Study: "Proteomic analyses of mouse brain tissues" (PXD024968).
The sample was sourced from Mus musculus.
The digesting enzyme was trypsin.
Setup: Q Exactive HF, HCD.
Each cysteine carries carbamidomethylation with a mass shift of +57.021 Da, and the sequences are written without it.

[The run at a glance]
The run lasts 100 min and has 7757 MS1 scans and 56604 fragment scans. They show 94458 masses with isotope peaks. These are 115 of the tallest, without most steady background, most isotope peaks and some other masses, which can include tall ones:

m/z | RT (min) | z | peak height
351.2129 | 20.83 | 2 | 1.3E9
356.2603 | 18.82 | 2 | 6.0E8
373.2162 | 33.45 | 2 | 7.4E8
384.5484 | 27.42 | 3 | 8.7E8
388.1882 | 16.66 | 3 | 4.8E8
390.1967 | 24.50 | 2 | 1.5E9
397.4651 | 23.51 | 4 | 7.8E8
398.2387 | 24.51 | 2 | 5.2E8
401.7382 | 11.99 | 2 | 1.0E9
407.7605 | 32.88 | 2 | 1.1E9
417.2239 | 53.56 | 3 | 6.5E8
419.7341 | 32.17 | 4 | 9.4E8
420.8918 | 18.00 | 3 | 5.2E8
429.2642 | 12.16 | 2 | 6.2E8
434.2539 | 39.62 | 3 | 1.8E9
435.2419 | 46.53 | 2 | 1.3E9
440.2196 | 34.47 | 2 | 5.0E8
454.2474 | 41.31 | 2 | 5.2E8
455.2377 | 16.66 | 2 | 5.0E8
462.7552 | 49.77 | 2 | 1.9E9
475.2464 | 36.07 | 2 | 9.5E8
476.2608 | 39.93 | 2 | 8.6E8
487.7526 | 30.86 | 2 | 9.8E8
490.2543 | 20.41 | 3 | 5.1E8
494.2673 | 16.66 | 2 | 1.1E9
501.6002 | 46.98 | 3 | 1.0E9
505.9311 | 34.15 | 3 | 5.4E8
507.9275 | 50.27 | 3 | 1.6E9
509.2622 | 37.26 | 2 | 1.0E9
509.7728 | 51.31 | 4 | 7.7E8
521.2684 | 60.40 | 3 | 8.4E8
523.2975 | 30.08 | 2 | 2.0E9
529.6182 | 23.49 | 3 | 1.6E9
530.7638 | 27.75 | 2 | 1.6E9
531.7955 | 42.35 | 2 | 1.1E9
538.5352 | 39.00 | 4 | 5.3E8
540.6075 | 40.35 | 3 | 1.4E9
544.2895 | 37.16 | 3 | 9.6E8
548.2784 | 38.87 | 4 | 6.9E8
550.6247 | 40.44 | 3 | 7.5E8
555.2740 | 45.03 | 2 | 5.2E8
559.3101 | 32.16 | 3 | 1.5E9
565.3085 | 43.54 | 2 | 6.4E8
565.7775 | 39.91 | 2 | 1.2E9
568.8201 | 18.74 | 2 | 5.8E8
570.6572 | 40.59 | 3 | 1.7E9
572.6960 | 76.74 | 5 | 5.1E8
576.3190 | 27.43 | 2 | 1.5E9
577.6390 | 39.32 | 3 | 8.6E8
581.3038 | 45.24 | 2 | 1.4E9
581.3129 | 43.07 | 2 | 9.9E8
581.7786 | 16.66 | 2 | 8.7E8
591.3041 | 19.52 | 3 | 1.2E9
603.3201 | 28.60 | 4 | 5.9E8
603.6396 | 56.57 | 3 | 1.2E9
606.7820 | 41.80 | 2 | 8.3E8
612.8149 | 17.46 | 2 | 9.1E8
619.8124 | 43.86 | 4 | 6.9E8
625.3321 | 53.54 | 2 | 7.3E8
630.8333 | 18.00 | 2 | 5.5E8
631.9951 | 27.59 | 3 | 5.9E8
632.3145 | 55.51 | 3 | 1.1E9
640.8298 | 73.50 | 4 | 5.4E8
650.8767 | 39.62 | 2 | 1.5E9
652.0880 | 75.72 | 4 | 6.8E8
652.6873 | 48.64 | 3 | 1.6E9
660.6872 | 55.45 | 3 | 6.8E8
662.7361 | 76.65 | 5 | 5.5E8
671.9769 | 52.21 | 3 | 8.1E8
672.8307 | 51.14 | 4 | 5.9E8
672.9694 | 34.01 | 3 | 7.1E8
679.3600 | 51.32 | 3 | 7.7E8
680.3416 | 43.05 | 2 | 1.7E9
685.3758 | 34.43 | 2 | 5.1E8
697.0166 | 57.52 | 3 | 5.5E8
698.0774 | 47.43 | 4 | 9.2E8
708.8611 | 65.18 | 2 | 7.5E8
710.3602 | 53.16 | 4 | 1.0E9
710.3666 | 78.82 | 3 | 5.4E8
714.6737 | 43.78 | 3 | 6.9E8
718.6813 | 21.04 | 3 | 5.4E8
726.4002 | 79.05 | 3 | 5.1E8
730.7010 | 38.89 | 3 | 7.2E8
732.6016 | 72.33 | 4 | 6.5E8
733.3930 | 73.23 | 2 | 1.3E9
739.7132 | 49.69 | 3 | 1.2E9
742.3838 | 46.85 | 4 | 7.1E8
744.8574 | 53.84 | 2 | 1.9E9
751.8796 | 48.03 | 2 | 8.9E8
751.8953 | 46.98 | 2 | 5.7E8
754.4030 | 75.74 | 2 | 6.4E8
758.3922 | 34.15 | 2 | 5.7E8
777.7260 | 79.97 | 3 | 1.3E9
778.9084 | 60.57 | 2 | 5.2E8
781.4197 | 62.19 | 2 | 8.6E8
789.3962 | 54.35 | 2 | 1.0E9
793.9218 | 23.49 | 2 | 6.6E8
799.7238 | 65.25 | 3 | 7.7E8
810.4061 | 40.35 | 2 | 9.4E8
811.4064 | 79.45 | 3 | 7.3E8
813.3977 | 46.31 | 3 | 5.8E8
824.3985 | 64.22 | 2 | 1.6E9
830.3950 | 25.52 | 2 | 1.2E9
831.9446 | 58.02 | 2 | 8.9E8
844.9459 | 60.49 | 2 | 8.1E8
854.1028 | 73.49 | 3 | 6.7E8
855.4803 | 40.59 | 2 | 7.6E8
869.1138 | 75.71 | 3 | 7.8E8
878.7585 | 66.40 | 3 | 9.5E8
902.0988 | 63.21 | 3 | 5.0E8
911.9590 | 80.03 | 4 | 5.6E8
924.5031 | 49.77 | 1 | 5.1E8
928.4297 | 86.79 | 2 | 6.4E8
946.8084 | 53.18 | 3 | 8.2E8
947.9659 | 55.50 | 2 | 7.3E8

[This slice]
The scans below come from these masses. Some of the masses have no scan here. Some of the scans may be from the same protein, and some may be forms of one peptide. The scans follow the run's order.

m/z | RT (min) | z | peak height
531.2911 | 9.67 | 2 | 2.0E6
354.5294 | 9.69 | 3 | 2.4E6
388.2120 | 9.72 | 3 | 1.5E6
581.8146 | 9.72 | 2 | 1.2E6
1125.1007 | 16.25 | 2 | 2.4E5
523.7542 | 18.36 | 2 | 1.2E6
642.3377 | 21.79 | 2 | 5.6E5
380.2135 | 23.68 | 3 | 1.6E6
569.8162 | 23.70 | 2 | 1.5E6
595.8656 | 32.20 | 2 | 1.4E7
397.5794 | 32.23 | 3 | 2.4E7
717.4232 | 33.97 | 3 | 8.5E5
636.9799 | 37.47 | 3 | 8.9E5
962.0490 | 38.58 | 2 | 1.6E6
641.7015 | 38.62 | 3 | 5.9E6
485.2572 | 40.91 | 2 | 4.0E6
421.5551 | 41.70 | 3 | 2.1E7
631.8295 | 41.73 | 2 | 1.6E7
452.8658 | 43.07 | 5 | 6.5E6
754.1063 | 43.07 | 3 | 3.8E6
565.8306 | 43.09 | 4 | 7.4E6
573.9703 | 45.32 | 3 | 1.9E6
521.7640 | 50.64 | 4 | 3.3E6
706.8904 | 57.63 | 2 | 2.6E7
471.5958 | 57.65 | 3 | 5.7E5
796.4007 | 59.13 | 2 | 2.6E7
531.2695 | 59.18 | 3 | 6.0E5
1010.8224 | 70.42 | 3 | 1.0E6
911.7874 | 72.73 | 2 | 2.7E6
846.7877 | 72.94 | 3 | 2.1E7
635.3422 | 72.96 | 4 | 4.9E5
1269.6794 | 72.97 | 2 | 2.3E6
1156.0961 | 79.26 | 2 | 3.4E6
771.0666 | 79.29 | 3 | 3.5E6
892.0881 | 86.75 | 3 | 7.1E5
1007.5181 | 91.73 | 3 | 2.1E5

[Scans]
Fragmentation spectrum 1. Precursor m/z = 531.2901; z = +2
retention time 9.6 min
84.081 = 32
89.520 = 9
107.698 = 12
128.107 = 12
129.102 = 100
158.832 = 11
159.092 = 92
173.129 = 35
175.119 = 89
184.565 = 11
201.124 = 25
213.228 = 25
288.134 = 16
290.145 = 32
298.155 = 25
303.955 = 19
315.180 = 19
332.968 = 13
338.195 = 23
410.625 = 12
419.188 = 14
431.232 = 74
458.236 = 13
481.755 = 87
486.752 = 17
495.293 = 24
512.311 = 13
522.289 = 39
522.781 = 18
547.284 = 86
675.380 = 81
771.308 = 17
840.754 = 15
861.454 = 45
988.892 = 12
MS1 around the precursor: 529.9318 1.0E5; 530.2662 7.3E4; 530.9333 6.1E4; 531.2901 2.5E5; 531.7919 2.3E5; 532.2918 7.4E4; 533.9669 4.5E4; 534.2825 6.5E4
First choice: VTWKKEDR - 99%
Protein: Titin (Ttn, A2ASS6)
Assigned peaks:
* 84.08 = immonium K-NH3
* 159.09 = immonium W
* 173.13 = a(2)
* 175.12 = y(1)
* 201.12 = b(2)
* 288.13 = internal TW
* 290.15 = y(2)
* 315.18 = internal WK
* 338.20 = y(5)++
* 419.19 = y(3)
* 431.23 = y(6)++
* 481.76 = y(7)++
* 522.29 = precursor-H2O++
* 522.78 = precursor-NH3++
* 547.28 = y(4)
* 675.38 = y(5)
* 861.45 = y(6)

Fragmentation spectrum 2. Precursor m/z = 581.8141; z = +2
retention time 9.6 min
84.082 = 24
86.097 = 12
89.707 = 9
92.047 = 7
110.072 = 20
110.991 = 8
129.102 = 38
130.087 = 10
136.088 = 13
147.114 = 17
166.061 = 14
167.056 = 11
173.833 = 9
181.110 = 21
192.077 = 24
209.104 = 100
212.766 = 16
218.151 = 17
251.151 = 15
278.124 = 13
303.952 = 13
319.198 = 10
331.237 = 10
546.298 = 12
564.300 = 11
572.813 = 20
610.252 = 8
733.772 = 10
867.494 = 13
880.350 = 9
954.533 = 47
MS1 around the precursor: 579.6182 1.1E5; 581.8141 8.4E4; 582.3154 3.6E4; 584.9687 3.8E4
First choice: AHSGKYSITAK - 99%
Protein: Titin (Ttn, A2ASS6)
Assigned peaks:
* 84.08 = immonium K-NH3
* 86.10 = immonium L/I
* 110.07 = immonium H
* 129.10 = y(1)-H2O
* 130.09 = y(1)-NH3
* 147.11 = y(1)
* 181.11 = a(2)
* 209.10 = b(2)
* 218.15 = y(2)
* 278.12 = b(3)-H2O
* 319.20 = y(3)
* 546.30 = y(10)++
* 572.81 = precursor-H2O++
* 867.49 = y(8)
* 954.53 = y(9)

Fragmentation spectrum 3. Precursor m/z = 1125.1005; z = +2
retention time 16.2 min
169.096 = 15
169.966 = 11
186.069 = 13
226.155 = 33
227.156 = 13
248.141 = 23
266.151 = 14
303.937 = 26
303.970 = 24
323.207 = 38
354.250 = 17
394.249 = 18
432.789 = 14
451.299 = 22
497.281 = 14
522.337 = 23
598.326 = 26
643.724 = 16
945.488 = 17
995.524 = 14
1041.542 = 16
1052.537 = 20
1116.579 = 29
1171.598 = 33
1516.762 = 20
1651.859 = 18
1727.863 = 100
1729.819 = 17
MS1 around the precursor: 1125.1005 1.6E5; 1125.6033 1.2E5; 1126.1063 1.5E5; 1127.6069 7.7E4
First choice: APPKKPDSKEPVVYDTHVNK - 90%
Protein: Titin (Ttn, A2ASS6)
Assigned peaks:
* 169.10 = b(2)
* 226.16 = internal PK
* 248.14 = b(3)-H2O
* 266.15 = b(3)
* 323.21 = internal PPK
* 354.25 = internal PKK
* 394.25 = b(4)
* 451.30 = internal PPKK
* 497.28 = y(4)
* 522.34 = b(5)
* 598.33 = y(5)
* 945.49 = b(17)++
* 1116.58 = precursor-NH3++
* 1171.60 = y(10)
* 1651.86 = b(15)
* 1727.86 = y(15)

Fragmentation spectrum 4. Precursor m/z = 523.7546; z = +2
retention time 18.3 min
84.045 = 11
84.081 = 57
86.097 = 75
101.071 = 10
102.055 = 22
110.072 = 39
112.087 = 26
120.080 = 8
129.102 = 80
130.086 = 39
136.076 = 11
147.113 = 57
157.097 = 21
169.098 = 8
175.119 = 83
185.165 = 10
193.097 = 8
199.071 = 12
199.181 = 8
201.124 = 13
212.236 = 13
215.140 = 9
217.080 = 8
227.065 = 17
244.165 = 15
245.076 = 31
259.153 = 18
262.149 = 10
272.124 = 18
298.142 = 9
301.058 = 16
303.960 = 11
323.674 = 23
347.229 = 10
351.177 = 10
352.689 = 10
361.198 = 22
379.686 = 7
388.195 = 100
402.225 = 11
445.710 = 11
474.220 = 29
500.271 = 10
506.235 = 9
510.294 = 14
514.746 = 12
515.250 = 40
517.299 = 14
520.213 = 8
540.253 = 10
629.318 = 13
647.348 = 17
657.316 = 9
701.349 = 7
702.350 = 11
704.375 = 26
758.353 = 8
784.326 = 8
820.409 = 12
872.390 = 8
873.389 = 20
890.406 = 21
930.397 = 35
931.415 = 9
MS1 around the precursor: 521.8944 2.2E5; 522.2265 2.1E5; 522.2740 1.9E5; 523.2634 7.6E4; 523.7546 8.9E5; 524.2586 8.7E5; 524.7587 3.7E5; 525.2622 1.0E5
First choice: VGDEEWRR - 99%
Protein: Titin (Ttn, A2ASS6)
Assigned peaks:
* 84.05 = immonium E-H2O
* 102.06 = immonium E
* 112.09 = immonium R-NH3
* 129.10 = a(2)
* 157.10 = b(2)
* 175.12 = y(1)
* 272.12 = b(3)
* 323.67 = y(4)++
* 379.69 = y(5)-NH3++
* 388.20 = y(5)++
* 445.71 = y(6)++
* 474.22 = y(7)++
* 500.27 = y(3)-NH3
* 514.75 = precursor-H2O++
* 517.30 = y(3)
* 629.32 = y(4)-NH3
* 758.35 = y(5)-NH3
* 872.39 = b(7)
* 873.39 = y(6)-NH3
* 890.41 = y(6)
* 930.40 = y(7)-NH3
Looks chimeric with: EDVGHYTVK/2 at m/z 524.26, with y(1) 147.11, b(2) 245.08, y(3) 347.23, y(4) 510.29, y(5) 647.35, y(6) 704.38

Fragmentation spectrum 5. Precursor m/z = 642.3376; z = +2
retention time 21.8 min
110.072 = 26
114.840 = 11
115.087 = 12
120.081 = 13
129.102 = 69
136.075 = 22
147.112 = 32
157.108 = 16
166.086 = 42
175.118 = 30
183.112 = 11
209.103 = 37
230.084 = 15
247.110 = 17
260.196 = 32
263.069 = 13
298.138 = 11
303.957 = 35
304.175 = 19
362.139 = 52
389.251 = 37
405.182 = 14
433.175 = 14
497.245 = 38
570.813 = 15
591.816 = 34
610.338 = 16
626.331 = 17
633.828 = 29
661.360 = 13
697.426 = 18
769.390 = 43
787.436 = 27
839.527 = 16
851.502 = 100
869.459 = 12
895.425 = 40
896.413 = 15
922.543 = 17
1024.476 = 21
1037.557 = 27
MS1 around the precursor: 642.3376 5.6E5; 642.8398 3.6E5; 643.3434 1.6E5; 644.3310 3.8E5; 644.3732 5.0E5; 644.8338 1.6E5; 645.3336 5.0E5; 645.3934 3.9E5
First choice: VM(ox)DAPGPPKDLK - 99%
Protein: Titin (Ttn, A2ASS6)
Assigned peaks:
* 129.10 = y(1)-H2O
* 147.11 = y(1)
* 183.11 = b(2)-CH4SO
* 247.11 = b(2)
* 260.20 = y(2)
* 298.14 = b(3)-CH4SO
* 362.14 = b(3)
* 405.18 = a(4)
* 433.18 = b(4)
* 610.34 = precursor-CH4SO++
* 633.83 = precursor-NH3++
* 697.43 = y(6)
* 851.50 = y(8)
* 922.54 = y(9)
* 1024.48 = b(10)
* 1037.56 = y(10)

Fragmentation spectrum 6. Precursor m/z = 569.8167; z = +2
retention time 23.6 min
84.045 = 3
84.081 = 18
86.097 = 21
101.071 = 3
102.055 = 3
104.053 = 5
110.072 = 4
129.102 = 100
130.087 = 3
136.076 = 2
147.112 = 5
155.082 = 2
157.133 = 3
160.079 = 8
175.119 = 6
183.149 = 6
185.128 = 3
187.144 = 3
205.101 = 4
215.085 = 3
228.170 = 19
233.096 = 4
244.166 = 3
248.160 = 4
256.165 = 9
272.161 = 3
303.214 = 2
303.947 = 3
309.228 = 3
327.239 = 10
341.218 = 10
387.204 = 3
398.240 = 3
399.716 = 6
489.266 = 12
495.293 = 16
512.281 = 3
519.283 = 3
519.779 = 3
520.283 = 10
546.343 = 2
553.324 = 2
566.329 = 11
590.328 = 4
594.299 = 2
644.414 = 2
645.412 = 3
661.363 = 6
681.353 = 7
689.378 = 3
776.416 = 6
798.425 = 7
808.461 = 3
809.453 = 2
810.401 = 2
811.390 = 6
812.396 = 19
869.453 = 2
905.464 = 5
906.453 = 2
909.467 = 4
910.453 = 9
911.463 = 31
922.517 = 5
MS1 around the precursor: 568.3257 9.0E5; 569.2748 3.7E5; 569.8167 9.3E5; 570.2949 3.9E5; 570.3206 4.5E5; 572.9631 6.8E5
First choice: VKVMDAPGPPK - 99%
Protein: Titin (Ttn, A2ASS6)
Assigned peaks:
* 84.08 = immonium K-NH3
* 104.05 = immonium M
* 129.10 = y(1)-H2O
* 130.09 = y(1)-NH3
* 147.11 = y(1)
* 228.17 = b(2)
* 244.17 = y(2)
* 309.23 = b(3)-H2O
* 327.24 = b(3)
* 341.22 = y(3)
* 398.24 = y(4)
* 399.72 = b(8)++
* 495.29 = y(5)
* 520.28 = y(10)++
* 566.33 = y(6)
* 681.35 = y(7)
* 798.43 = b(8)
* 812.40 = y(8)
* 911.46 = y(9)
Looks chimeric with: SALAHALQSSR/2 at m/z 570.81, with y(1) 175.12, b(3) 272.16, y(5) 590.33, y(6) 661.36, y(8) 869.45

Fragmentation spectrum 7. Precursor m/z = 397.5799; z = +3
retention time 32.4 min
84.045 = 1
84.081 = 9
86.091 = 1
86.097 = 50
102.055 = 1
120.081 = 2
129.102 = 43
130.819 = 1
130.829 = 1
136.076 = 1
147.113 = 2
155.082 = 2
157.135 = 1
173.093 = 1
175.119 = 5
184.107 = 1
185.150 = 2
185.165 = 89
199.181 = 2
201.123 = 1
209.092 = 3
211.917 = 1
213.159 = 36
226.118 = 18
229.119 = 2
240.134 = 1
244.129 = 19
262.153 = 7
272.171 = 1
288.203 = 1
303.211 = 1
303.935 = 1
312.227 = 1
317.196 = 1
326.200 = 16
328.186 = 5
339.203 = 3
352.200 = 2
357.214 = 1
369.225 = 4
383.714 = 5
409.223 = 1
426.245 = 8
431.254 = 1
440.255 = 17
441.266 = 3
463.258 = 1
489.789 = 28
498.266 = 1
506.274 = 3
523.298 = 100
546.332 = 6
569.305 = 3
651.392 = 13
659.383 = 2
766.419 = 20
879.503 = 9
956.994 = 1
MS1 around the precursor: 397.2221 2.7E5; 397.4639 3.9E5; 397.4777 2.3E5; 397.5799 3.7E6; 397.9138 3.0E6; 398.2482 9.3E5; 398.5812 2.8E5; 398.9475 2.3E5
First choice: VLVLDKPGPPR - 99%
Protein: Titin (Ttn, A2ASS6)
Assigned peaks:
* 84.08 = immonium K-NH3
* 86.10 = immonium L/I
* 155.08 = internal PG
* 175.12 = y(1)
* 185.17 = a(2)
* 201.12 = internal LD-CO
* 213.16 = b(2)
* 229.12 = internal LD
* 244.13 = internal DK
* 262.15 = y(5)++
* 272.17 = y(2)
* 312.23 = b(3)
* 326.20 = y(6)++
* 328.19 = internal VLD
* 352.20 = y(3)-NH3
* 357.21 = internal LDK
* 369.23 = y(3)
* 383.71 = y(7)++
* 409.22 = y(4)-NH3
* 426.25 = y(4)
* 431.25 = y(8)-H2O++
* 440.26 = y(8)++
* 489.79 = y(9)++
* 506.27 = y(5)-NH3
* 523.30 = y(5)
* 546.33 = y(10)++
* 651.39 = y(6)
* 766.42 = y(7)
* 879.50 = y(8)

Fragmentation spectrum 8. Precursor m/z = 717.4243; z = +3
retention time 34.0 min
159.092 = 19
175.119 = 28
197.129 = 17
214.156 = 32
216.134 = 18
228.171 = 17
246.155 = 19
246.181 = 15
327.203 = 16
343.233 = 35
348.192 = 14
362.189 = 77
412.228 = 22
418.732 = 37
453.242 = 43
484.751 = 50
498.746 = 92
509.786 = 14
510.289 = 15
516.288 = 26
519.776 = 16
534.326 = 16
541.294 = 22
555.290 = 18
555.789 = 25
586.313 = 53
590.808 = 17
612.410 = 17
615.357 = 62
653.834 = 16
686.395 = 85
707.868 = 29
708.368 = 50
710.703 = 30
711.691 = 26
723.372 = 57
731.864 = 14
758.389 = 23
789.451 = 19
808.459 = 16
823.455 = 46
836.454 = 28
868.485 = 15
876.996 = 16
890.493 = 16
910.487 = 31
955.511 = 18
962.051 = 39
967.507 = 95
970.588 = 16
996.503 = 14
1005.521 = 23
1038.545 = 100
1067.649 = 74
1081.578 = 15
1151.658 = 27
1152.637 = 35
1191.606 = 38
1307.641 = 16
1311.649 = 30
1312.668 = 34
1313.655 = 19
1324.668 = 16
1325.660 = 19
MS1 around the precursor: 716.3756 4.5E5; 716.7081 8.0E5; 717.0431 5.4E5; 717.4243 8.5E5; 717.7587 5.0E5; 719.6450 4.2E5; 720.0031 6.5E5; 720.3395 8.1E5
First choice: VKAVNEAGVSKPSATVGPVIVK - 90%
Protein: Titin (Ttn, A2ASS6)
Assigned peaks:
* 228.17 = b(2)
* 246.18 = y(2)
* 348.19 = b(7)-NH3++
* 534.33 = y(11)++
* 612.41 = y(6)
* 868.49 = b(9)
* 877.00 = y(18)++
* 955.51 = b(10)
* 962.05 = y(20)++
* 970.59 = y(10)
* 1067.65 = y(11)
Looks chimeric with: RINMAHLCIAGSHAVNGVAR/3 at m/z 716.37, with y(1) 175.12, y(2) 246.16, y(5) 516.29, b(5) 586.31, y(6) 615.36, y(7) 686.40, b(6) 723.37, y(8) 823.46, b(7) 836.45, y(9) 910.49, y(10) 967.51, y(11) 1038.55, b(12) 1324.67

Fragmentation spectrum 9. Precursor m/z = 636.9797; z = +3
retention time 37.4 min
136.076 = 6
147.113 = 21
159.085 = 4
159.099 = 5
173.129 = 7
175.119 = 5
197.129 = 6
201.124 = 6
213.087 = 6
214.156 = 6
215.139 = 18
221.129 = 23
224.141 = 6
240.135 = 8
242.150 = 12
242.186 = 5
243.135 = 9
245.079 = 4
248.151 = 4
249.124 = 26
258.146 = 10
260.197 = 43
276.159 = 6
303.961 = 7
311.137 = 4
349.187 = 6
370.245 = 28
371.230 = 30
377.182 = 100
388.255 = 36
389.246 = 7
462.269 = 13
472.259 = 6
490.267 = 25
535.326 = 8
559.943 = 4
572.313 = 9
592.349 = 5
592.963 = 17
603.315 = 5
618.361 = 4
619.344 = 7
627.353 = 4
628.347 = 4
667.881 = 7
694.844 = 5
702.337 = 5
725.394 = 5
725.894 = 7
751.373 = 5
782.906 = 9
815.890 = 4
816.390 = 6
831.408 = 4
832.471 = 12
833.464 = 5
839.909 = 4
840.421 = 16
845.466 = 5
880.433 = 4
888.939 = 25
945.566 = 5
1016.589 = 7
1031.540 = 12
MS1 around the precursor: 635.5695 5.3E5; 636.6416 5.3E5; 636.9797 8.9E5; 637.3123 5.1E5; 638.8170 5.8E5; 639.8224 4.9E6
First choice: MPDDDGGDRIKGYVIEK picked at isotope +1 - 99%
Protein: Titin (Ttn, A2ASS6)
Assigned peaks:
* 136.08 = immonium Y
* 147.11 = y(1)
* 258.15 = y(2)-H2O
* 276.16 = y(2)
* 349.19 = internal KGY
* 371.23 = y(3)-H2O
* 389.25 = y(3)
* 667.88 = y(12)++
* 725.39 = y(13)++
* 725.89 = y(13)++ iso1
* 782.91 = y(14)++
* 831.41 = y(15)-H2O++
* 840.42 = y(15)++
* 880.43 = y(16)-NH3++
* 888.94 = y(16)++

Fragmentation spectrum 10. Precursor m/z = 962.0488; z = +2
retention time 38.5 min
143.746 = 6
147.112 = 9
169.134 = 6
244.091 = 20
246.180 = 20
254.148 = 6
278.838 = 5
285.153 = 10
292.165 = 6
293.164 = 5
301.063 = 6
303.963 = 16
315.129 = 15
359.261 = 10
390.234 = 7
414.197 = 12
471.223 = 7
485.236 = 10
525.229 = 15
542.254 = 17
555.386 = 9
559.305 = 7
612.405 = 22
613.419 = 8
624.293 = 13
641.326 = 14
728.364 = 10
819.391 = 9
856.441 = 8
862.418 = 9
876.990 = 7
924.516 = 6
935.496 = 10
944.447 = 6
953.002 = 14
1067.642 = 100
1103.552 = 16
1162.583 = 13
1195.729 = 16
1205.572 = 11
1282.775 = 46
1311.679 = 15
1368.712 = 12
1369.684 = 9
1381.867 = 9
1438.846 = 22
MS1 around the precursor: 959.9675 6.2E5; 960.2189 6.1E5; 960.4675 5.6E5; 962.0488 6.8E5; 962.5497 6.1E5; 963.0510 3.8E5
Against scan 8, the neutral mass is about 227.17 Da lighter. Recurring here: scan 8's y(2), y(6), y(11) and y(18)++. Moved by the same mass: that scan's b(9) to 641.33 (b(7) here).
First choice: AVNEAGVSKPSATVGPVIVK - 99%
Protein: Titin (Ttn, A2ASS6)
Assigned peaks:
* 147.11 = y(1)
* 244.09 = internal NE
* 246.18 = y(2)
* 254.15 = internal VGP
* 285.15 = b(3)
* 315.13 = internal NEA
* 359.26 = y(3)
* 414.20 = b(4)
* 485.24 = b(5)
* 525.23 = b(6)-NH3
* 542.25 = b(6)
* 555.39 = y(5)
* 612.41 = y(6)
* 624.29 = b(7)-NH3
* 641.33 = b(7)
* 728.36 = b(8)
* 856.44 = b(9)
* 876.99 = y(18)++
* 935.50 = b(10)-H2O
* 1067.64 = y(11)
* 1195.73 = y(12)
* 1282.78 = y(13)
* 1311.68 = b(14)
* 1368.71 = b(15)
* 1381.87 = y(14)
* 1438.85 = y(15)

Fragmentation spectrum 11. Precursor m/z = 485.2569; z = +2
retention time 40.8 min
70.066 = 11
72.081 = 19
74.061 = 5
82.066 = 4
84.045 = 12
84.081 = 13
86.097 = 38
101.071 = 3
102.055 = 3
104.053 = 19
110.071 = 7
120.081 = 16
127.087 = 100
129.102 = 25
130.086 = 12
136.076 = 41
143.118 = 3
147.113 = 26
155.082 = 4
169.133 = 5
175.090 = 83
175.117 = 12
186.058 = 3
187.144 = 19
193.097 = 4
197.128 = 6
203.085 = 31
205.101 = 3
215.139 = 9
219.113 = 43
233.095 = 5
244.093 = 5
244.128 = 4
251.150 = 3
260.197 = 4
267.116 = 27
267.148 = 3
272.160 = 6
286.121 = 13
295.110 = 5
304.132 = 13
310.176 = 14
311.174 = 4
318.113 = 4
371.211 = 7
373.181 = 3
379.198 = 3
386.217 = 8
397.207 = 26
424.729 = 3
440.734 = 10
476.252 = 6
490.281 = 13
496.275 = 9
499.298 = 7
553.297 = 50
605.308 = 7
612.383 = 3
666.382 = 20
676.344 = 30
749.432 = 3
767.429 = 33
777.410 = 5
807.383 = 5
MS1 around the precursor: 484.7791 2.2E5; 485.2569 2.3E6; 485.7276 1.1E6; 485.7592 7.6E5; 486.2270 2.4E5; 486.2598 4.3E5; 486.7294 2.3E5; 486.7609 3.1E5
First choice: AMTLGVSYK - 99%
Protein: Titin (Ttn, A2ASS6)
Assigned peaks:
* 72.08 = immonium V
* 74.06 = immonium T
* 84.08 = immonium K-NH3
* 86.10 = immonium L/I
* 104.05 = immonium M
* 129.10 = y(1)-H2O
* 130.09 = y(1)-NH3
* 136.08 = immonium Y
* 147.11 = y(1)
* 175.09 = a(2)
* 187.14 = internal TL-CO
* 197.13 = internal TL-H2O
* 203.09 = b(2)
* 205.10 = internal MT-CO
* 215.14 = internal TL
* 233.10 = internal MT
* 244.13 = internal GVS
* 272.16 = internal TLG
* 286.12 = b(3)-H2O
* 304.13 = b(3)
* 310.18 = y(2)
* 379.20 = y(3)-H2O
* 397.21 = y(3)
* 440.73 = y(8)-H2O++
* 476.25 = precursor-H2O++
* 496.28 = y(4)
* 553.30 = y(5)
* 666.38 = y(6)
* 767.43 = y(7)

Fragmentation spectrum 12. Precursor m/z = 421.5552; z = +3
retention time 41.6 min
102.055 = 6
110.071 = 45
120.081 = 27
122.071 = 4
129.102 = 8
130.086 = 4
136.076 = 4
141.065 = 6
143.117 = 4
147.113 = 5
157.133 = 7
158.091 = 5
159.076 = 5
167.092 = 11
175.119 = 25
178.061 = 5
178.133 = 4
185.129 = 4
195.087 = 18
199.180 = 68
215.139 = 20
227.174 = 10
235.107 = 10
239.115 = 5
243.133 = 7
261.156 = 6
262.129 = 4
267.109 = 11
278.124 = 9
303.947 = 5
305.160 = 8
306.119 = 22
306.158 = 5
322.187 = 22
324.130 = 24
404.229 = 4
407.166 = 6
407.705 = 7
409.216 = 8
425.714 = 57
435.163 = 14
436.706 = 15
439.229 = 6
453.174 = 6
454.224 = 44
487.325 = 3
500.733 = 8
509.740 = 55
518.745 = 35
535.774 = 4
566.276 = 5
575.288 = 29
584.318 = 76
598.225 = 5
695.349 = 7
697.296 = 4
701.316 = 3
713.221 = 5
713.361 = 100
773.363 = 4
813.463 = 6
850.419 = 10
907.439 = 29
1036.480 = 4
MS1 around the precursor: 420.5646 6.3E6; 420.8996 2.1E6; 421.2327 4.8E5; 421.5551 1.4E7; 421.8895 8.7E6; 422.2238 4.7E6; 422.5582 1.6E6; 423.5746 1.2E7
First choice: LLEGHEYVFR - 99%
Protein: Titin (Ttn, A2ASS6)
Assigned peaks:
* 102.06 = immonium E
* 110.07 = immonium H
* 120.08 = immonium F
* 136.08 = immonium Y
* 158.09 = y(1)-NH3
* 167.09 = internal GH-CO
* 175.12 = y(1)
* 195.09 = internal GH
* 199.18 = a(2)
* 215.14 = internal LE-CO
* 227.17 = b(2)
* 239.12 = internal HE-CO
* 243.13 = internal LE
* 267.11 = internal HE
* 305.16 = y(2)-NH3
* 306.12 = internal EGH-H2O
* 322.19 = y(2)
* 324.13 = internal EGH
* 404.23 = y(3)-NH3
* 425.71 = y(6)++
* 453.17 = internal EGHE
* 454.22 = y(7)++
* 509.74 = y(8)-H2O++
* 518.75 = y(8)++
* 566.28 = y(9)-H2O++
* 575.29 = y(9)++
* 584.32 = y(4)
* 695.35 = y(5)-H2O
* 713.36 = y(5)
* 850.42 = y(6)
* 907.44 = y(7)
* 1036.48 = y(8)

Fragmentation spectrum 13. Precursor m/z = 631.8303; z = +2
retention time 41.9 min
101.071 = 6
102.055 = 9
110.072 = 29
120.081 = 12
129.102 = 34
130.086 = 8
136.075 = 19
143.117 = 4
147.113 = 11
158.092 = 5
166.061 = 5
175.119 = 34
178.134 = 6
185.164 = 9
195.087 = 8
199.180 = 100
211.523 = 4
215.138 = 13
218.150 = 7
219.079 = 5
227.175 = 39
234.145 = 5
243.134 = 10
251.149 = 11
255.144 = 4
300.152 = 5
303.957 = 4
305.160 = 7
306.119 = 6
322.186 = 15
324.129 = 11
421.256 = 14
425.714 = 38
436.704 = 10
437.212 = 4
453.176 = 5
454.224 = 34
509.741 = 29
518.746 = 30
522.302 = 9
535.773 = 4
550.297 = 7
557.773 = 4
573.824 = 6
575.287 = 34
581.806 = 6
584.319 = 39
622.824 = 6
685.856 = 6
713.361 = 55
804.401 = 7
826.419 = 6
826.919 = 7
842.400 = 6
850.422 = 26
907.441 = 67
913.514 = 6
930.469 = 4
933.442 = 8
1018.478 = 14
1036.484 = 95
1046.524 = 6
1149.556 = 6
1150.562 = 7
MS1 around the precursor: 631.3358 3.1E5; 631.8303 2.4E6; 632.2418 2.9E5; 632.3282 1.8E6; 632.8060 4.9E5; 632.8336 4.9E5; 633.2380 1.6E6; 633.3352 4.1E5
The same neutral mass as scan 12, at another charge and at about the same time. The peaks in common include scan 12's y(5), y(6), y(6)++, y(7), y(7)++, y(8), y(8)++ and y(9)++.
First choice: LLEGHEYVFR - 99%
Protein: Titin (Ttn, A2ASS6)
Assigned peaks:
* 102.06 = immonium E
* 110.07 = immonium H
* 120.08 = immonium F
* 136.08 = immonium Y
* 158.09 = y(1)-NH3
* 175.12 = y(1)
* 195.09 = internal GH
* 199.18 = a(2)
* 215.14 = internal LE-CO
* 227.18 = b(2)
* 243.13 = internal LE
* 305.16 = y(2)-NH3
* 306.12 = internal EGH-H2O
* 322.19 = y(2)
* 324.13 = internal EGH
* 421.26 = y(3)
* 425.71 = y(6)++
* 437.21 = internal LEGH
* 454.22 = y(7)++
* 509.74 = y(8)-H2O++
* 518.75 = y(8)++
* 522.30 = a(5)
* 535.77 = b(9)-H2O++
* 550.30 = b(5)
* 575.29 = y(9)++
* 584.32 = y(4)
* 622.82 = precursor-H2O++
* 713.36 = y(5)
* 842.40 = b(7)
* 850.42 = y(6)
* 907.44 = y(7)
* 1018.48 = y(8)-H2O
* 1036.48 = y(8)

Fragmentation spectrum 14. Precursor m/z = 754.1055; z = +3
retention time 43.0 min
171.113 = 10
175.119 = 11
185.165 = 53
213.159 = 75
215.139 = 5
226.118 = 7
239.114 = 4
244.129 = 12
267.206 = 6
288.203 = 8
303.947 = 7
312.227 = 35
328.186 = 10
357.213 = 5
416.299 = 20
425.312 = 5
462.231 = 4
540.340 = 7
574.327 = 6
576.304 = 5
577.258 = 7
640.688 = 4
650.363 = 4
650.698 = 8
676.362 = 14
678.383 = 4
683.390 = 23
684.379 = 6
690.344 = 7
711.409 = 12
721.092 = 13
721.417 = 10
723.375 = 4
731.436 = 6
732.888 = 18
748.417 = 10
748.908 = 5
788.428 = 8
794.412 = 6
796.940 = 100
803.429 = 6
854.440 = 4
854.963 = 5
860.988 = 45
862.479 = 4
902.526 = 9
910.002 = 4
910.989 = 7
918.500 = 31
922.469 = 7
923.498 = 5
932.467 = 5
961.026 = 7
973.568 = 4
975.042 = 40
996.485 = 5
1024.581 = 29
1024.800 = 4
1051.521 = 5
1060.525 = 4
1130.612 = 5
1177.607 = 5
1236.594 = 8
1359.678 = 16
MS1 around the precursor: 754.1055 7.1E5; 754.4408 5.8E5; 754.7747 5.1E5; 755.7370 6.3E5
Against scan 7, this peptide measures about 1069.58 Da heavier. The peaks in common include that scan's b(2) and b(3). Shifted by that mass, divided by the ion's charge: scan 7's y(5)++ to 796.94 (y(14)++ here), y(6)++ to 860.99 (y(15)++ here), y(7)++ to 918.50 (y(16)++ here), y(8)++ to 975.04 (y(17)++ here), y(9)++ to 1024.58 (y(18)++ here).
First choice: VLVLDKPGPPRDLEVSEIRK - 90%
Protein: Titin (Ttn, A2ASS6)
Assigned peaks:
* 185.17 = a(2)
* 213.16 = b(2)
* 244.13 = internal DK
* 312.23 = b(3)
* 328.19 = internal VLD
* 357.21 = internal LDK
* 416.30 = y(3)
* 425.31 = b(4)
* 540.34 = b(5)
* 650.36 = y(17)+++
* 650.70 = y(17)+++ iso1
* 683.39 = y(18)+++
* 731.44 = y(6)
* 748.42 = y(13)++
* 788.43 = y(14)-NH3++
* 796.94 = y(14)++
* 860.99 = y(15)++
* 902.53 = b(9)-NH3
* 918.50 = y(16)++
* 973.57 = y(8)
* 975.04 = y(17)++
* 1024.58 = y(18)++

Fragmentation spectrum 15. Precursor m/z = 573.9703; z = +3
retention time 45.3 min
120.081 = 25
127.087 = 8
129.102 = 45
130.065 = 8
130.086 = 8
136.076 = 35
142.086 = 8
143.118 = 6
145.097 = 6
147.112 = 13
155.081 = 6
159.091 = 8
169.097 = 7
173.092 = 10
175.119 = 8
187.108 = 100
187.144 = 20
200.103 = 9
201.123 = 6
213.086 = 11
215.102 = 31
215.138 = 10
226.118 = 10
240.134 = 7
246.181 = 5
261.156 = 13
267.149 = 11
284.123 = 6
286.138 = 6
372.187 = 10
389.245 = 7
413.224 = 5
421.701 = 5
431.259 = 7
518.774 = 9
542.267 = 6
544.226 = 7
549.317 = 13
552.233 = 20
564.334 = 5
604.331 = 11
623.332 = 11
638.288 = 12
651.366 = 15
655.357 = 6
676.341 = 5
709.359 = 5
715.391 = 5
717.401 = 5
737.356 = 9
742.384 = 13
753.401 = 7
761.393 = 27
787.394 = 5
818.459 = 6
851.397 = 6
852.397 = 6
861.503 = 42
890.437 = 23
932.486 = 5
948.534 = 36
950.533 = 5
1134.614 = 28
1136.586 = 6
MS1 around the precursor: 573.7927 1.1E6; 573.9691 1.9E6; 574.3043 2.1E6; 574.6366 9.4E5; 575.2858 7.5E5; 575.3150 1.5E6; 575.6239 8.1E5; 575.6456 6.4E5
First choice: DVATAQWSPLSTTSKK - 99%
Protein: Titin (Ttn, A2ASS6)
Assigned peaks:
* 129.10 = y(1)-H2O
* 130.09 = y(1)-NH3
* 147.11 = y(1)
* 159.09 = immonium W
* 187.11 = a(2)
* 215.10 = b(2)
* 286.14 = b(3)
* 372.19 = internal ATAQ
* 431.26 = y(8)++
* 564.33 = y(5)
* 623.33 = y(11)-NH3++
* 651.37 = y(6)
* 753.40 = y(14)++
* 787.39 = b(15)++
* 861.50 = y(8)
* 948.53 = y(9)
* 1134.61 = y(10)
Looks chimeric with: SVHADAGVYTITLENK/3 at m/z 573.30, with y(2) 261.16, y(5) 604.33, b(7) 638.29, b(8) 737.36, y(7) 818.46

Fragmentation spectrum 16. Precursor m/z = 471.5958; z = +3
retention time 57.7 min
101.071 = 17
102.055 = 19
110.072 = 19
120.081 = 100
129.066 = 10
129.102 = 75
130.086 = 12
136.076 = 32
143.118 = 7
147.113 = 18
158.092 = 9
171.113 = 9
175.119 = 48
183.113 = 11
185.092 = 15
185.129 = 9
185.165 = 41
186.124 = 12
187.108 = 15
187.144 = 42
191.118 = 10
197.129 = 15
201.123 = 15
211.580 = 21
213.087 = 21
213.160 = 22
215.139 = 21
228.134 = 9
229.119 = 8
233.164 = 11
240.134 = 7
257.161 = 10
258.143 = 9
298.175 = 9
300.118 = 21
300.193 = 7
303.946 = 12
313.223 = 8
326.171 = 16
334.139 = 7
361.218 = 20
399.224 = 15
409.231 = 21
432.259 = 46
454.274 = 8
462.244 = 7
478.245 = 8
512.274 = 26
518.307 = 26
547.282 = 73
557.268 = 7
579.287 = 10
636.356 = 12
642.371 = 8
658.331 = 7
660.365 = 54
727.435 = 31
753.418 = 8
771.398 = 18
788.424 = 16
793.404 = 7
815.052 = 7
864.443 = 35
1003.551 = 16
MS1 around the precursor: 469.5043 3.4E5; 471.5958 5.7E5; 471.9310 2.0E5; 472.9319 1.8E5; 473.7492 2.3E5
First choice: IVSPDLQLDASVR - 99%
Protein: Titin (Ttn, A2ASS6)
Assigned peaks:
* 101.07 = immonium Q
* 158.09 = y(1)-NH3
* 175.12 = y(1)
* 185.17 = a(2)
* 213.16 = b(2)
* 240.13 = internal ASV-H2O
* 257.16 = y(2)-NH3
* 258.14 = internal ASV
* 300.12 = internal SPD
* 300.19 = b(3)
* 326.17 = internal PDL
* 361.22 = y(3)
* 432.26 = y(4)
* 512.27 = b(5)
* 547.28 = y(5)
* 660.37 = y(6)
* 753.42 = b(7)
* 771.40 = y(7)-NH3
* 788.42 = y(7)

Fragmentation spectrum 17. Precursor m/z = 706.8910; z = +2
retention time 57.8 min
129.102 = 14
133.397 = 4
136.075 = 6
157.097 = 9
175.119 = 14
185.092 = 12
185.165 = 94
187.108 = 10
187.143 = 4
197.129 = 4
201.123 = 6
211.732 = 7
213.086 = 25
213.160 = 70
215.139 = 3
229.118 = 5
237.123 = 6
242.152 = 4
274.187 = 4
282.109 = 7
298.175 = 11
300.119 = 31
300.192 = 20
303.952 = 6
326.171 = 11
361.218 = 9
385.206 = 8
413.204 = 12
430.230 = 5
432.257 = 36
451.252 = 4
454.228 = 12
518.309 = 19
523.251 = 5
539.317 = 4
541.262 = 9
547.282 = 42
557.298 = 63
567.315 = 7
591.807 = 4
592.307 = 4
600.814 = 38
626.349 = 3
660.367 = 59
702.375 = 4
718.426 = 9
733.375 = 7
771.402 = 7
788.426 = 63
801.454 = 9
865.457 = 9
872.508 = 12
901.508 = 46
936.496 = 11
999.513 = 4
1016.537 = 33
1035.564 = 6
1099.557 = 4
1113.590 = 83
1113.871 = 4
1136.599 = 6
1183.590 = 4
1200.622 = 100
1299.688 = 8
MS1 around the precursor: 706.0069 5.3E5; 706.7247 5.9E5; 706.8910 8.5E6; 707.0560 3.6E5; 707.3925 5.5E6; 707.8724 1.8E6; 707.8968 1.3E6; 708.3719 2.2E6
Same neutral mass as scan 16, at another charge and at about the same time. The peaks in common include that scan's b(2), b(3), y(1), y(3), y(4), y(5), y(6) and y(7).
First choice: IVSPDLQLDASVR - 99%
Protein: Titin (Ttn, A2ASS6)
Assigned peaks:
* 157.10 = internal SP-CO
* 175.12 = y(1)
* 185.09 = internal SP
* 185.17 = a(2)
* 187.11 = internal VS
* 201.12 = internal DL-CO
* 213.09 = internal PD
* 213.16 = b(2)
* 229.12 = internal DL
* 242.15 = internal LQ
* 274.19 = y(2)
* 282.11 = internal SPD-H2O
* 300.12 = internal SPD
* 300.19 = b(3)
* 326.17 = internal PDL
* 361.22 = y(3)
* 413.20 = internal SPDL
* 432.26 = y(4)
* 454.23 = internal PDLQ
* 547.28 = y(5)
* 557.30 = y(10)++
* 567.32 = internal PDLQL
* 591.81 = y(11)-H2O++
* 592.31 = y(11)-NH3++
* 600.81 = y(11)++
* 660.37 = y(6)
* 771.40 = y(7)-NH3
* 788.43 = y(7)
* 901.51 = y(8)
* 999.51 = y(9)-NH3
* 1016.54 = y(9)
* 1113.59 = y(10)
* 1183.59 = y(11)-NH3
* 1200.62 = y(11)
* 1299.69 = y(12)

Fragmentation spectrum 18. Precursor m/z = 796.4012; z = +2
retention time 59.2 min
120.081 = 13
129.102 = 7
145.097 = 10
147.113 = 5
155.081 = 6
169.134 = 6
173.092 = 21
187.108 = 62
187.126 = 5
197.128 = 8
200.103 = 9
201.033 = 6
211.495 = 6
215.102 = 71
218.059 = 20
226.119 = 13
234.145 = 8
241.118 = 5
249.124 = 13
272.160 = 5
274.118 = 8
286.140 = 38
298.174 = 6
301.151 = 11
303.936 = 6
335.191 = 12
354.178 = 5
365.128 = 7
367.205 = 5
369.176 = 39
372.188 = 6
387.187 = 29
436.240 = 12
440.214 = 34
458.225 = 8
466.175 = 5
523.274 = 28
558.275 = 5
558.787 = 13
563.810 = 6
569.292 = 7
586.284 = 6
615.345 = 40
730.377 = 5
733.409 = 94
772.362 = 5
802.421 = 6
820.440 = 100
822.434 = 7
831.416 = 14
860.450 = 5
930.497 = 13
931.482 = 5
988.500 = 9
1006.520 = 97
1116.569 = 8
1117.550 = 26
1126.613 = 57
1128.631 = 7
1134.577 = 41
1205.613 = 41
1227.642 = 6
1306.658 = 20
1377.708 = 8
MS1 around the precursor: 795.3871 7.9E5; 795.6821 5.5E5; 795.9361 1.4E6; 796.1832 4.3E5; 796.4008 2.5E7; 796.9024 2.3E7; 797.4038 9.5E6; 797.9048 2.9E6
Relative to scan 15, the neutral mass is about 128.10 Da lighter. Recurring here: that scan's b(2), b(3) and y(1). Moved by the same mass, divided by the ion's charge: that scan's y(5) to 436.24 (y(4) here), y(6) to 523.27 (y(5) here), y(8) to 733.41 (y(7) here), y(8)++ to 367.21 (y(7)++ here), y(9) to 820.44 (y(8) here).
First choice: DVATAQWSPLSTTSK - 99%
Protein: Titin (Ttn, A2ASS6)
Assigned peaks:
* 129.10 = y(1)-H2O
* 145.10 = internal AT-CO
* 147.11 = y(1)
* 155.08 = internal AT-H2O
* 173.09 = internal AT
* 187.11 = a(2)
* 200.10 = internal AQ
* 215.10 = b(2)
* 234.15 = y(2)
* 272.16 = internal VAT
* 274.12 = internal WS
* 286.14 = b(3)
* 298.17 = internal SPL
* 301.15 = internal TAQ
* 335.19 = y(3)
* 367.21 = y(7)++
* 369.18 = b(4)-H2O
* 372.19 = internal ATAQ
* 387.19 = b(4)
* 436.24 = y(4)
* 440.21 = b(5)-H2O
* 458.23 = b(5)
* 523.27 = y(5)
* 558.79 = y(10)-H2O++
* 586.28 = b(6)
* 730.38 = y(14)-NH3++
* 733.41 = y(7)
* 772.36 = b(7)
* 820.44 = y(8)
* 988.50 = y(9)-H2O
* 1006.52 = y(9)
* 1116.57 = y(10)-H2O
* 1117.55 = y(10)-NH3
* 1134.58 = y(10)
* 1205.61 = y(11)
* 1306.66 = y(12)
* 1377.71 = y(13)

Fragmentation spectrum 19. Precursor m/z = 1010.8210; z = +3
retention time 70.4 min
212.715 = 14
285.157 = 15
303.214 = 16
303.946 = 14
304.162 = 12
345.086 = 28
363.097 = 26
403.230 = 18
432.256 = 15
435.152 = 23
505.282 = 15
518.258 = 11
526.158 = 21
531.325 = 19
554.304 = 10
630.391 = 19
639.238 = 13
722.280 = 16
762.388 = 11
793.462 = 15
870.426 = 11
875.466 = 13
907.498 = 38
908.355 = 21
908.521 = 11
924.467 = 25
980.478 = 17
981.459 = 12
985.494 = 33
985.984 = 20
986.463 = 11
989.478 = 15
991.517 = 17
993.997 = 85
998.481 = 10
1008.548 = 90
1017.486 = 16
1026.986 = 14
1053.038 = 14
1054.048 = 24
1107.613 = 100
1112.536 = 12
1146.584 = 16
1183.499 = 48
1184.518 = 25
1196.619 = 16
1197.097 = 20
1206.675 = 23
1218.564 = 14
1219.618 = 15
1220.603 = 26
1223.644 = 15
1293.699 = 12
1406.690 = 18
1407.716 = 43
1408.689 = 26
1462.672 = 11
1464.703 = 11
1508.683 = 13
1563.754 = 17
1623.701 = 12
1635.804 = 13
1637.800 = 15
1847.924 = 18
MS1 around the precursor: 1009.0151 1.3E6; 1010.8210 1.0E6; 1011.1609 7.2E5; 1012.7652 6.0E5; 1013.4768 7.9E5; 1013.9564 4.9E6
First choice: DSCYLTWKEPLDDGGSVVTNYVVERK - 99%
Protein: Titin (Ttn, A2ASS6)
Assigned peaks:
* 303.21 = y(2)
* 345.09 = b(3)-H2O
* 363.10 = b(3)
* 432.26 = y(3)
* 526.16 = b(4)
* 531.33 = y(4)
* 554.30 = y(9)++
* 630.39 = y(5)
* 639.24 = b(5)
* 722.28 = b(6)-H2O
* 793.46 = y(6)
* 907.50 = y(7)
* 908.36 = b(7)-H2O
* 924.47 = y(17)++
* 980.48 = y(18)-NH3++
* 991.52 = y(8)-NH3
* 1008.55 = y(8)
* 1053.04 = y(19)++
* 1107.61 = y(9)
* 1183.50 = b(9)
* 1196.62 = y(21)++
* 1206.68 = y(10)
* 1293.70 = y(11)
* 1508.68 = b(12)
* 1623.70 = b(13)
* 1637.80 = y(15)
* 1847.92 = y(17)

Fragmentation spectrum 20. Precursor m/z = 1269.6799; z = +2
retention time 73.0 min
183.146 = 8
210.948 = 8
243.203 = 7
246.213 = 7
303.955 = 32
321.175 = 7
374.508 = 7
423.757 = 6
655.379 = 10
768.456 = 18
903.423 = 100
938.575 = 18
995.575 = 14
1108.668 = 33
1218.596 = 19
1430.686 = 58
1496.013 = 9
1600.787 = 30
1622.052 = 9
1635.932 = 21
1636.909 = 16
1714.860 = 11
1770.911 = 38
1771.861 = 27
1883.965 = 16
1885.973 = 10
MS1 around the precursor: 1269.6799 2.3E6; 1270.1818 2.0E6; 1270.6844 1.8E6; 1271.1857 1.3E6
First choice: VKAENIIGLGLPDTTIPIECQEK - 90%
Protein: Titin (Ttn, A2ASS6)
Assigned peaks:
* 655.38 = b(6)
* 768.46 = b(7)
* 903.42 = y(7)
* 938.58 = b(9)
* 995.58 = b(10)
* 1108.67 = b(11)
* 1218.60 = y(10)
* 1430.69 = y(12)
* 1600.79 = y(14)
* 1635.93 = b(16)
* 1770.91 = y(16)
* 1883.97 = y(17)

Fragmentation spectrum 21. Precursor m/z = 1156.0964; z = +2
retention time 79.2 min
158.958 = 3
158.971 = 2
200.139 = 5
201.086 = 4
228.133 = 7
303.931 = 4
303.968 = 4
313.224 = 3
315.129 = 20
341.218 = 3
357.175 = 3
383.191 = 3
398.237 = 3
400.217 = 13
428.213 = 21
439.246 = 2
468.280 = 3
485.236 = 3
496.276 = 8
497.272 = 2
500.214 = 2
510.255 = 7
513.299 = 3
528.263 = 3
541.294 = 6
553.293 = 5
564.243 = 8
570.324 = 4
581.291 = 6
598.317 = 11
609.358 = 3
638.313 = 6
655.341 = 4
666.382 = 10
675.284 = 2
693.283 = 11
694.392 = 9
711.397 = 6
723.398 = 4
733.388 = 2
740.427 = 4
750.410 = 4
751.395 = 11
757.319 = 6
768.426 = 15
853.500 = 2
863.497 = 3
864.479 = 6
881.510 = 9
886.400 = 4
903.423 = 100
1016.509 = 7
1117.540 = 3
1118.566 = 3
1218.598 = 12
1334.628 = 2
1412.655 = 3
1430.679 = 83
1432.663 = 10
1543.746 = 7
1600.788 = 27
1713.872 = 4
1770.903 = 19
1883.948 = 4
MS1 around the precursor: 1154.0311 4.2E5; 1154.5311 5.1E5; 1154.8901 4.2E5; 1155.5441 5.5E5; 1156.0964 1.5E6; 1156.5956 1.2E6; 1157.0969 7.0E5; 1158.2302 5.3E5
Relative to scan 20, the neutral mass is about 227.17 Da lighter. Shared peaks include scan 20's y(7), y(10), y(12), y(14), y(16) and y(17). Moved by the same mass: that scan's b(6) to 428.21 (b(4) here), b(7) to 541.29 (b(5) here), b(9) to 711.40 (b(7) here), b(11) to 881.51 (b(9) here).
First choice: AENIIGLGLPDTTIPIECQEK - 99%
Protein: Titin (Ttn, A2ASS6)
Assigned peaks:
* 200.14 = internal NI-CO
* 201.09 = b(2)
* 228.13 = internal NI
* 315.13 = b(3)
* 341.22 = internal NII
* 357.18 = internal ENI
* 383.19 = internal GLPD
* 398.24 = internal NIIG
* 400.22 = a(4)
* 428.21 = b(4)
* 500.21 = internal PIEC
* 513.30 = a(5)
* 528.26 = internal PDTTI
* 541.29 = b(5)
* 564.24 = y(4)
* 570.32 = a(6)
* 581.29 = b(6)-NH3
* 598.32 = b(6)
* 675.28 = y(5)-H2O
* 693.28 = y(5)
* 711.40 = b(7)
* 740.43 = a(8)
* 750.41 = b(8)-H2O
* 751.40 = b(8)-NH3
* 757.32 = internal PIECQE
* 768.43 = b(8)
* 863.50 = b(9)-H2O
* 864.48 = b(9)-NH3
* 881.51 = b(9)
* 886.40 = y(7)-NH3
* 903.42 = y(7)
* 1016.51 = y(8)
* 1117.54 = y(9)
* 1218.60 = y(10)
* 1412.66 = y(12)-H2O
* 1430.68 = y(12)
* 1543.75 = y(13)
* 1600.79 = y(14)
* 1713.87 = y(15)
* 1770.90 = y(16)
* 1883.95 = y(17)

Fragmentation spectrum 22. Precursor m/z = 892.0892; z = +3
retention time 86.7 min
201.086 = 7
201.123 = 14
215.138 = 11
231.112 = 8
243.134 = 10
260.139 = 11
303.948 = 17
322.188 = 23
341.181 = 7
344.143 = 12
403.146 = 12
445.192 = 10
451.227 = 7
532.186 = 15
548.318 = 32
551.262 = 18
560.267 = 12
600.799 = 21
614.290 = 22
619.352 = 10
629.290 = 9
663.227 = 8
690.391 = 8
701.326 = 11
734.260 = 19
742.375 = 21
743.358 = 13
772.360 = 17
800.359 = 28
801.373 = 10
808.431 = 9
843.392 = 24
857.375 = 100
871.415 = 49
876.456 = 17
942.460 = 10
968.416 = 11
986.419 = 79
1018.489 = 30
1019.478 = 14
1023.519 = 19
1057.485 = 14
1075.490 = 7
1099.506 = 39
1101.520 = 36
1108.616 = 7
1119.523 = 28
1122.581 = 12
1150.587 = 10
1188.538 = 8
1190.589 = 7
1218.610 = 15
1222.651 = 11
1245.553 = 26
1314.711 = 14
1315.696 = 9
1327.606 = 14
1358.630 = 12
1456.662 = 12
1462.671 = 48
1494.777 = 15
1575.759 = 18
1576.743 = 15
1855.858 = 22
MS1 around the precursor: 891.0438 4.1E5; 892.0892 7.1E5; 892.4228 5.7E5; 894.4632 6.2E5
First choice: RDVEELEFTVEDLIEGGEYEFR - 99%
Protein: Titin (Ttn, A2ASS6)
Assigned peaks:
* 201.12 = internal TV
* 215.14 = internal EL-CO
* 243.13 = internal EL
* 322.19 = y(2)
* 344.14 = internal DVE
* 445.19 = internal TVED
* 451.23 = y(3)
* 551.26 = b(9)-H2O++
* 560.27 = b(9)++
* 600.80 = b(10)-H2O++
* 614.29 = y(4)
* 629.29 = b(5)
* 742.38 = b(6)
* 800.36 = y(6)
* 857.38 = y(7)
* 871.42 = b(7)
* 968.42 = y(8)-H2O
* 986.42 = y(8)
* 1018.49 = b(8)
* 1099.51 = y(9)
* 1101.52 = b(9)-H2O
* 1119.52 = b(9)
* 1218.61 = b(10)
* 1327.61 = y(11)
* 1456.66 = y(12)
* 1462.67 = b(12)
* 1575.76 = b(13)

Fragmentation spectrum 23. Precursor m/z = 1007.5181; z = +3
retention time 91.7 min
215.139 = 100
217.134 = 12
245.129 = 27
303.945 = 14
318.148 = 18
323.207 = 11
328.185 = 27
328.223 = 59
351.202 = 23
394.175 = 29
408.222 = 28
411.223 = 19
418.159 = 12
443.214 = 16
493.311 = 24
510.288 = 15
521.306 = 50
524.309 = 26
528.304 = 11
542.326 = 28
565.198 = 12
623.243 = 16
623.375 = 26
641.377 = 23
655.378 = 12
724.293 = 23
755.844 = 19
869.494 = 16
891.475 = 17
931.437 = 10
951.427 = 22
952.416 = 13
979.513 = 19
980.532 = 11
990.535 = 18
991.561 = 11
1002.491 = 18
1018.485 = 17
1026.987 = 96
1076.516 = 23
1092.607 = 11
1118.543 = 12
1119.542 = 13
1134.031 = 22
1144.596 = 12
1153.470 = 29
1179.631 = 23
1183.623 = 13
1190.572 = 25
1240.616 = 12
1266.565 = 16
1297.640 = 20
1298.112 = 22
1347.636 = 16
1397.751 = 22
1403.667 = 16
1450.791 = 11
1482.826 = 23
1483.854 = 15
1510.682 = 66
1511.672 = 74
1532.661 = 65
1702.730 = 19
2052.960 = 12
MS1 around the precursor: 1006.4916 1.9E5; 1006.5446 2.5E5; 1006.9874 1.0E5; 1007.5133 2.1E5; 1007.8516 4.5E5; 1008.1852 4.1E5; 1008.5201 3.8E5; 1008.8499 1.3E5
First choice: no confident match

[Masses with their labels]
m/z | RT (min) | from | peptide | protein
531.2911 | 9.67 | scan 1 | VTWKKEDR | Ttn
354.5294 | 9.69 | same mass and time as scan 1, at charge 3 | VTWKKEDR | Ttn
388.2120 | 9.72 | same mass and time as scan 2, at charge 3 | AHSGKYSITAK | Ttn
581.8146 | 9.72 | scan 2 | AHSGKYSITAK | Ttn
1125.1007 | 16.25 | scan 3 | APPKKPDSKEPVVYDTHVNK | Ttn
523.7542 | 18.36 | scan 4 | VGDEEWRR | Ttn
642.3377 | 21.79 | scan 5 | VM(ox)DAPGPPKDLK | Ttn
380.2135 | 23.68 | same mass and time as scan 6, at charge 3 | VKVMDAPGPPK | Ttn
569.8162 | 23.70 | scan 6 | VKVMDAPGPPK | Ttn
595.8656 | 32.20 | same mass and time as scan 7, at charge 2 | VLVLDKPGPPR | Ttn
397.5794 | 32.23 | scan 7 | VLVLDKPGPPR | Ttn
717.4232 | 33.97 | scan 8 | VKAVNEAGVSKPSATVGPVIVK | Ttn
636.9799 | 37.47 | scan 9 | MPDDDGGDRIKGYVIEK picked at isotope +1 | Ttn
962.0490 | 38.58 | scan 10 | AVNEAGVSKPSATVGPVIVK | Ttn
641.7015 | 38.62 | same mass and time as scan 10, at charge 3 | AVNEAGVSKPSATVGPVIVK | Ttn
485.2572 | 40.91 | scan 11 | AMTLGVSYK | Ttn
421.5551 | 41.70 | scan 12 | LLEGHEYVFR | Ttn
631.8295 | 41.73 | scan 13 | LLEGHEYVFR | Ttn
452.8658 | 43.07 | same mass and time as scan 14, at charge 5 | VLVLDKPGPPRDLEVSEIRK | Ttn
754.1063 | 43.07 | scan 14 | VLVLDKPGPPRDLEVSEIRK | Ttn
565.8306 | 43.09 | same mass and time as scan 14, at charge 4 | VLVLDKPGPPRDLEVSEIRK | Ttn
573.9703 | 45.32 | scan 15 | DVATAQWSPLSTTSKK | Ttn
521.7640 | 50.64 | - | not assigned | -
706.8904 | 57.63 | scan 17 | IVSPDLQLDASVR | Ttn
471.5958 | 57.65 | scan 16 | IVSPDLQLDASVR | Ttn
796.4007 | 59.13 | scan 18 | DVATAQWSPLSTTSK | Ttn
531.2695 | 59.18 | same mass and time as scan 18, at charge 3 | DVATAQWSPLSTTSK | Ttn
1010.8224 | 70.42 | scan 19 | DSCYLTWKEPLDDGGSVVTNYVVERK | Ttn
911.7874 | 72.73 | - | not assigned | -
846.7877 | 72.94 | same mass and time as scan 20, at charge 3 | VKAENIIGLGLPDTTIPIECQEK | Ttn
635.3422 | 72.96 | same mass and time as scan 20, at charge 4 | VKAENIIGLGLPDTTIPIECQEK | Ttn
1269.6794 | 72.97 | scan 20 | VKAENIIGLGLPDTTIPIECQEK | Ttn
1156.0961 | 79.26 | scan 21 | AENIIGLGLPDTTIPIECQEK | Ttn
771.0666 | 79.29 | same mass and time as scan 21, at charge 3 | AENIIGLGLPDTTIPIECQEK | Ttn
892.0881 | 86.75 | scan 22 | RDVEELEFTVEDLIEGGEYEFR | Ttn
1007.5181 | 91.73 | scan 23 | not assigned | -

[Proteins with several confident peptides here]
- Scans 1, 2, 3, 4, 5, 6, 7, 8, 9, 10, 11, 12, 13, 14, 15, 16, 17, 18, 19, 20, 21 and 22: 20 peptides of Titin (Ttn, A2ASS6). These scans cover residues 17673-17683, 17695-17708, 17723-17739, 17858-17901, 17942-17961, 18070-18079, 18162-18170, 18308-18320, 18943-18950, 19039-19046, 19093-19154 and 19271-19293 of its 35213 residues.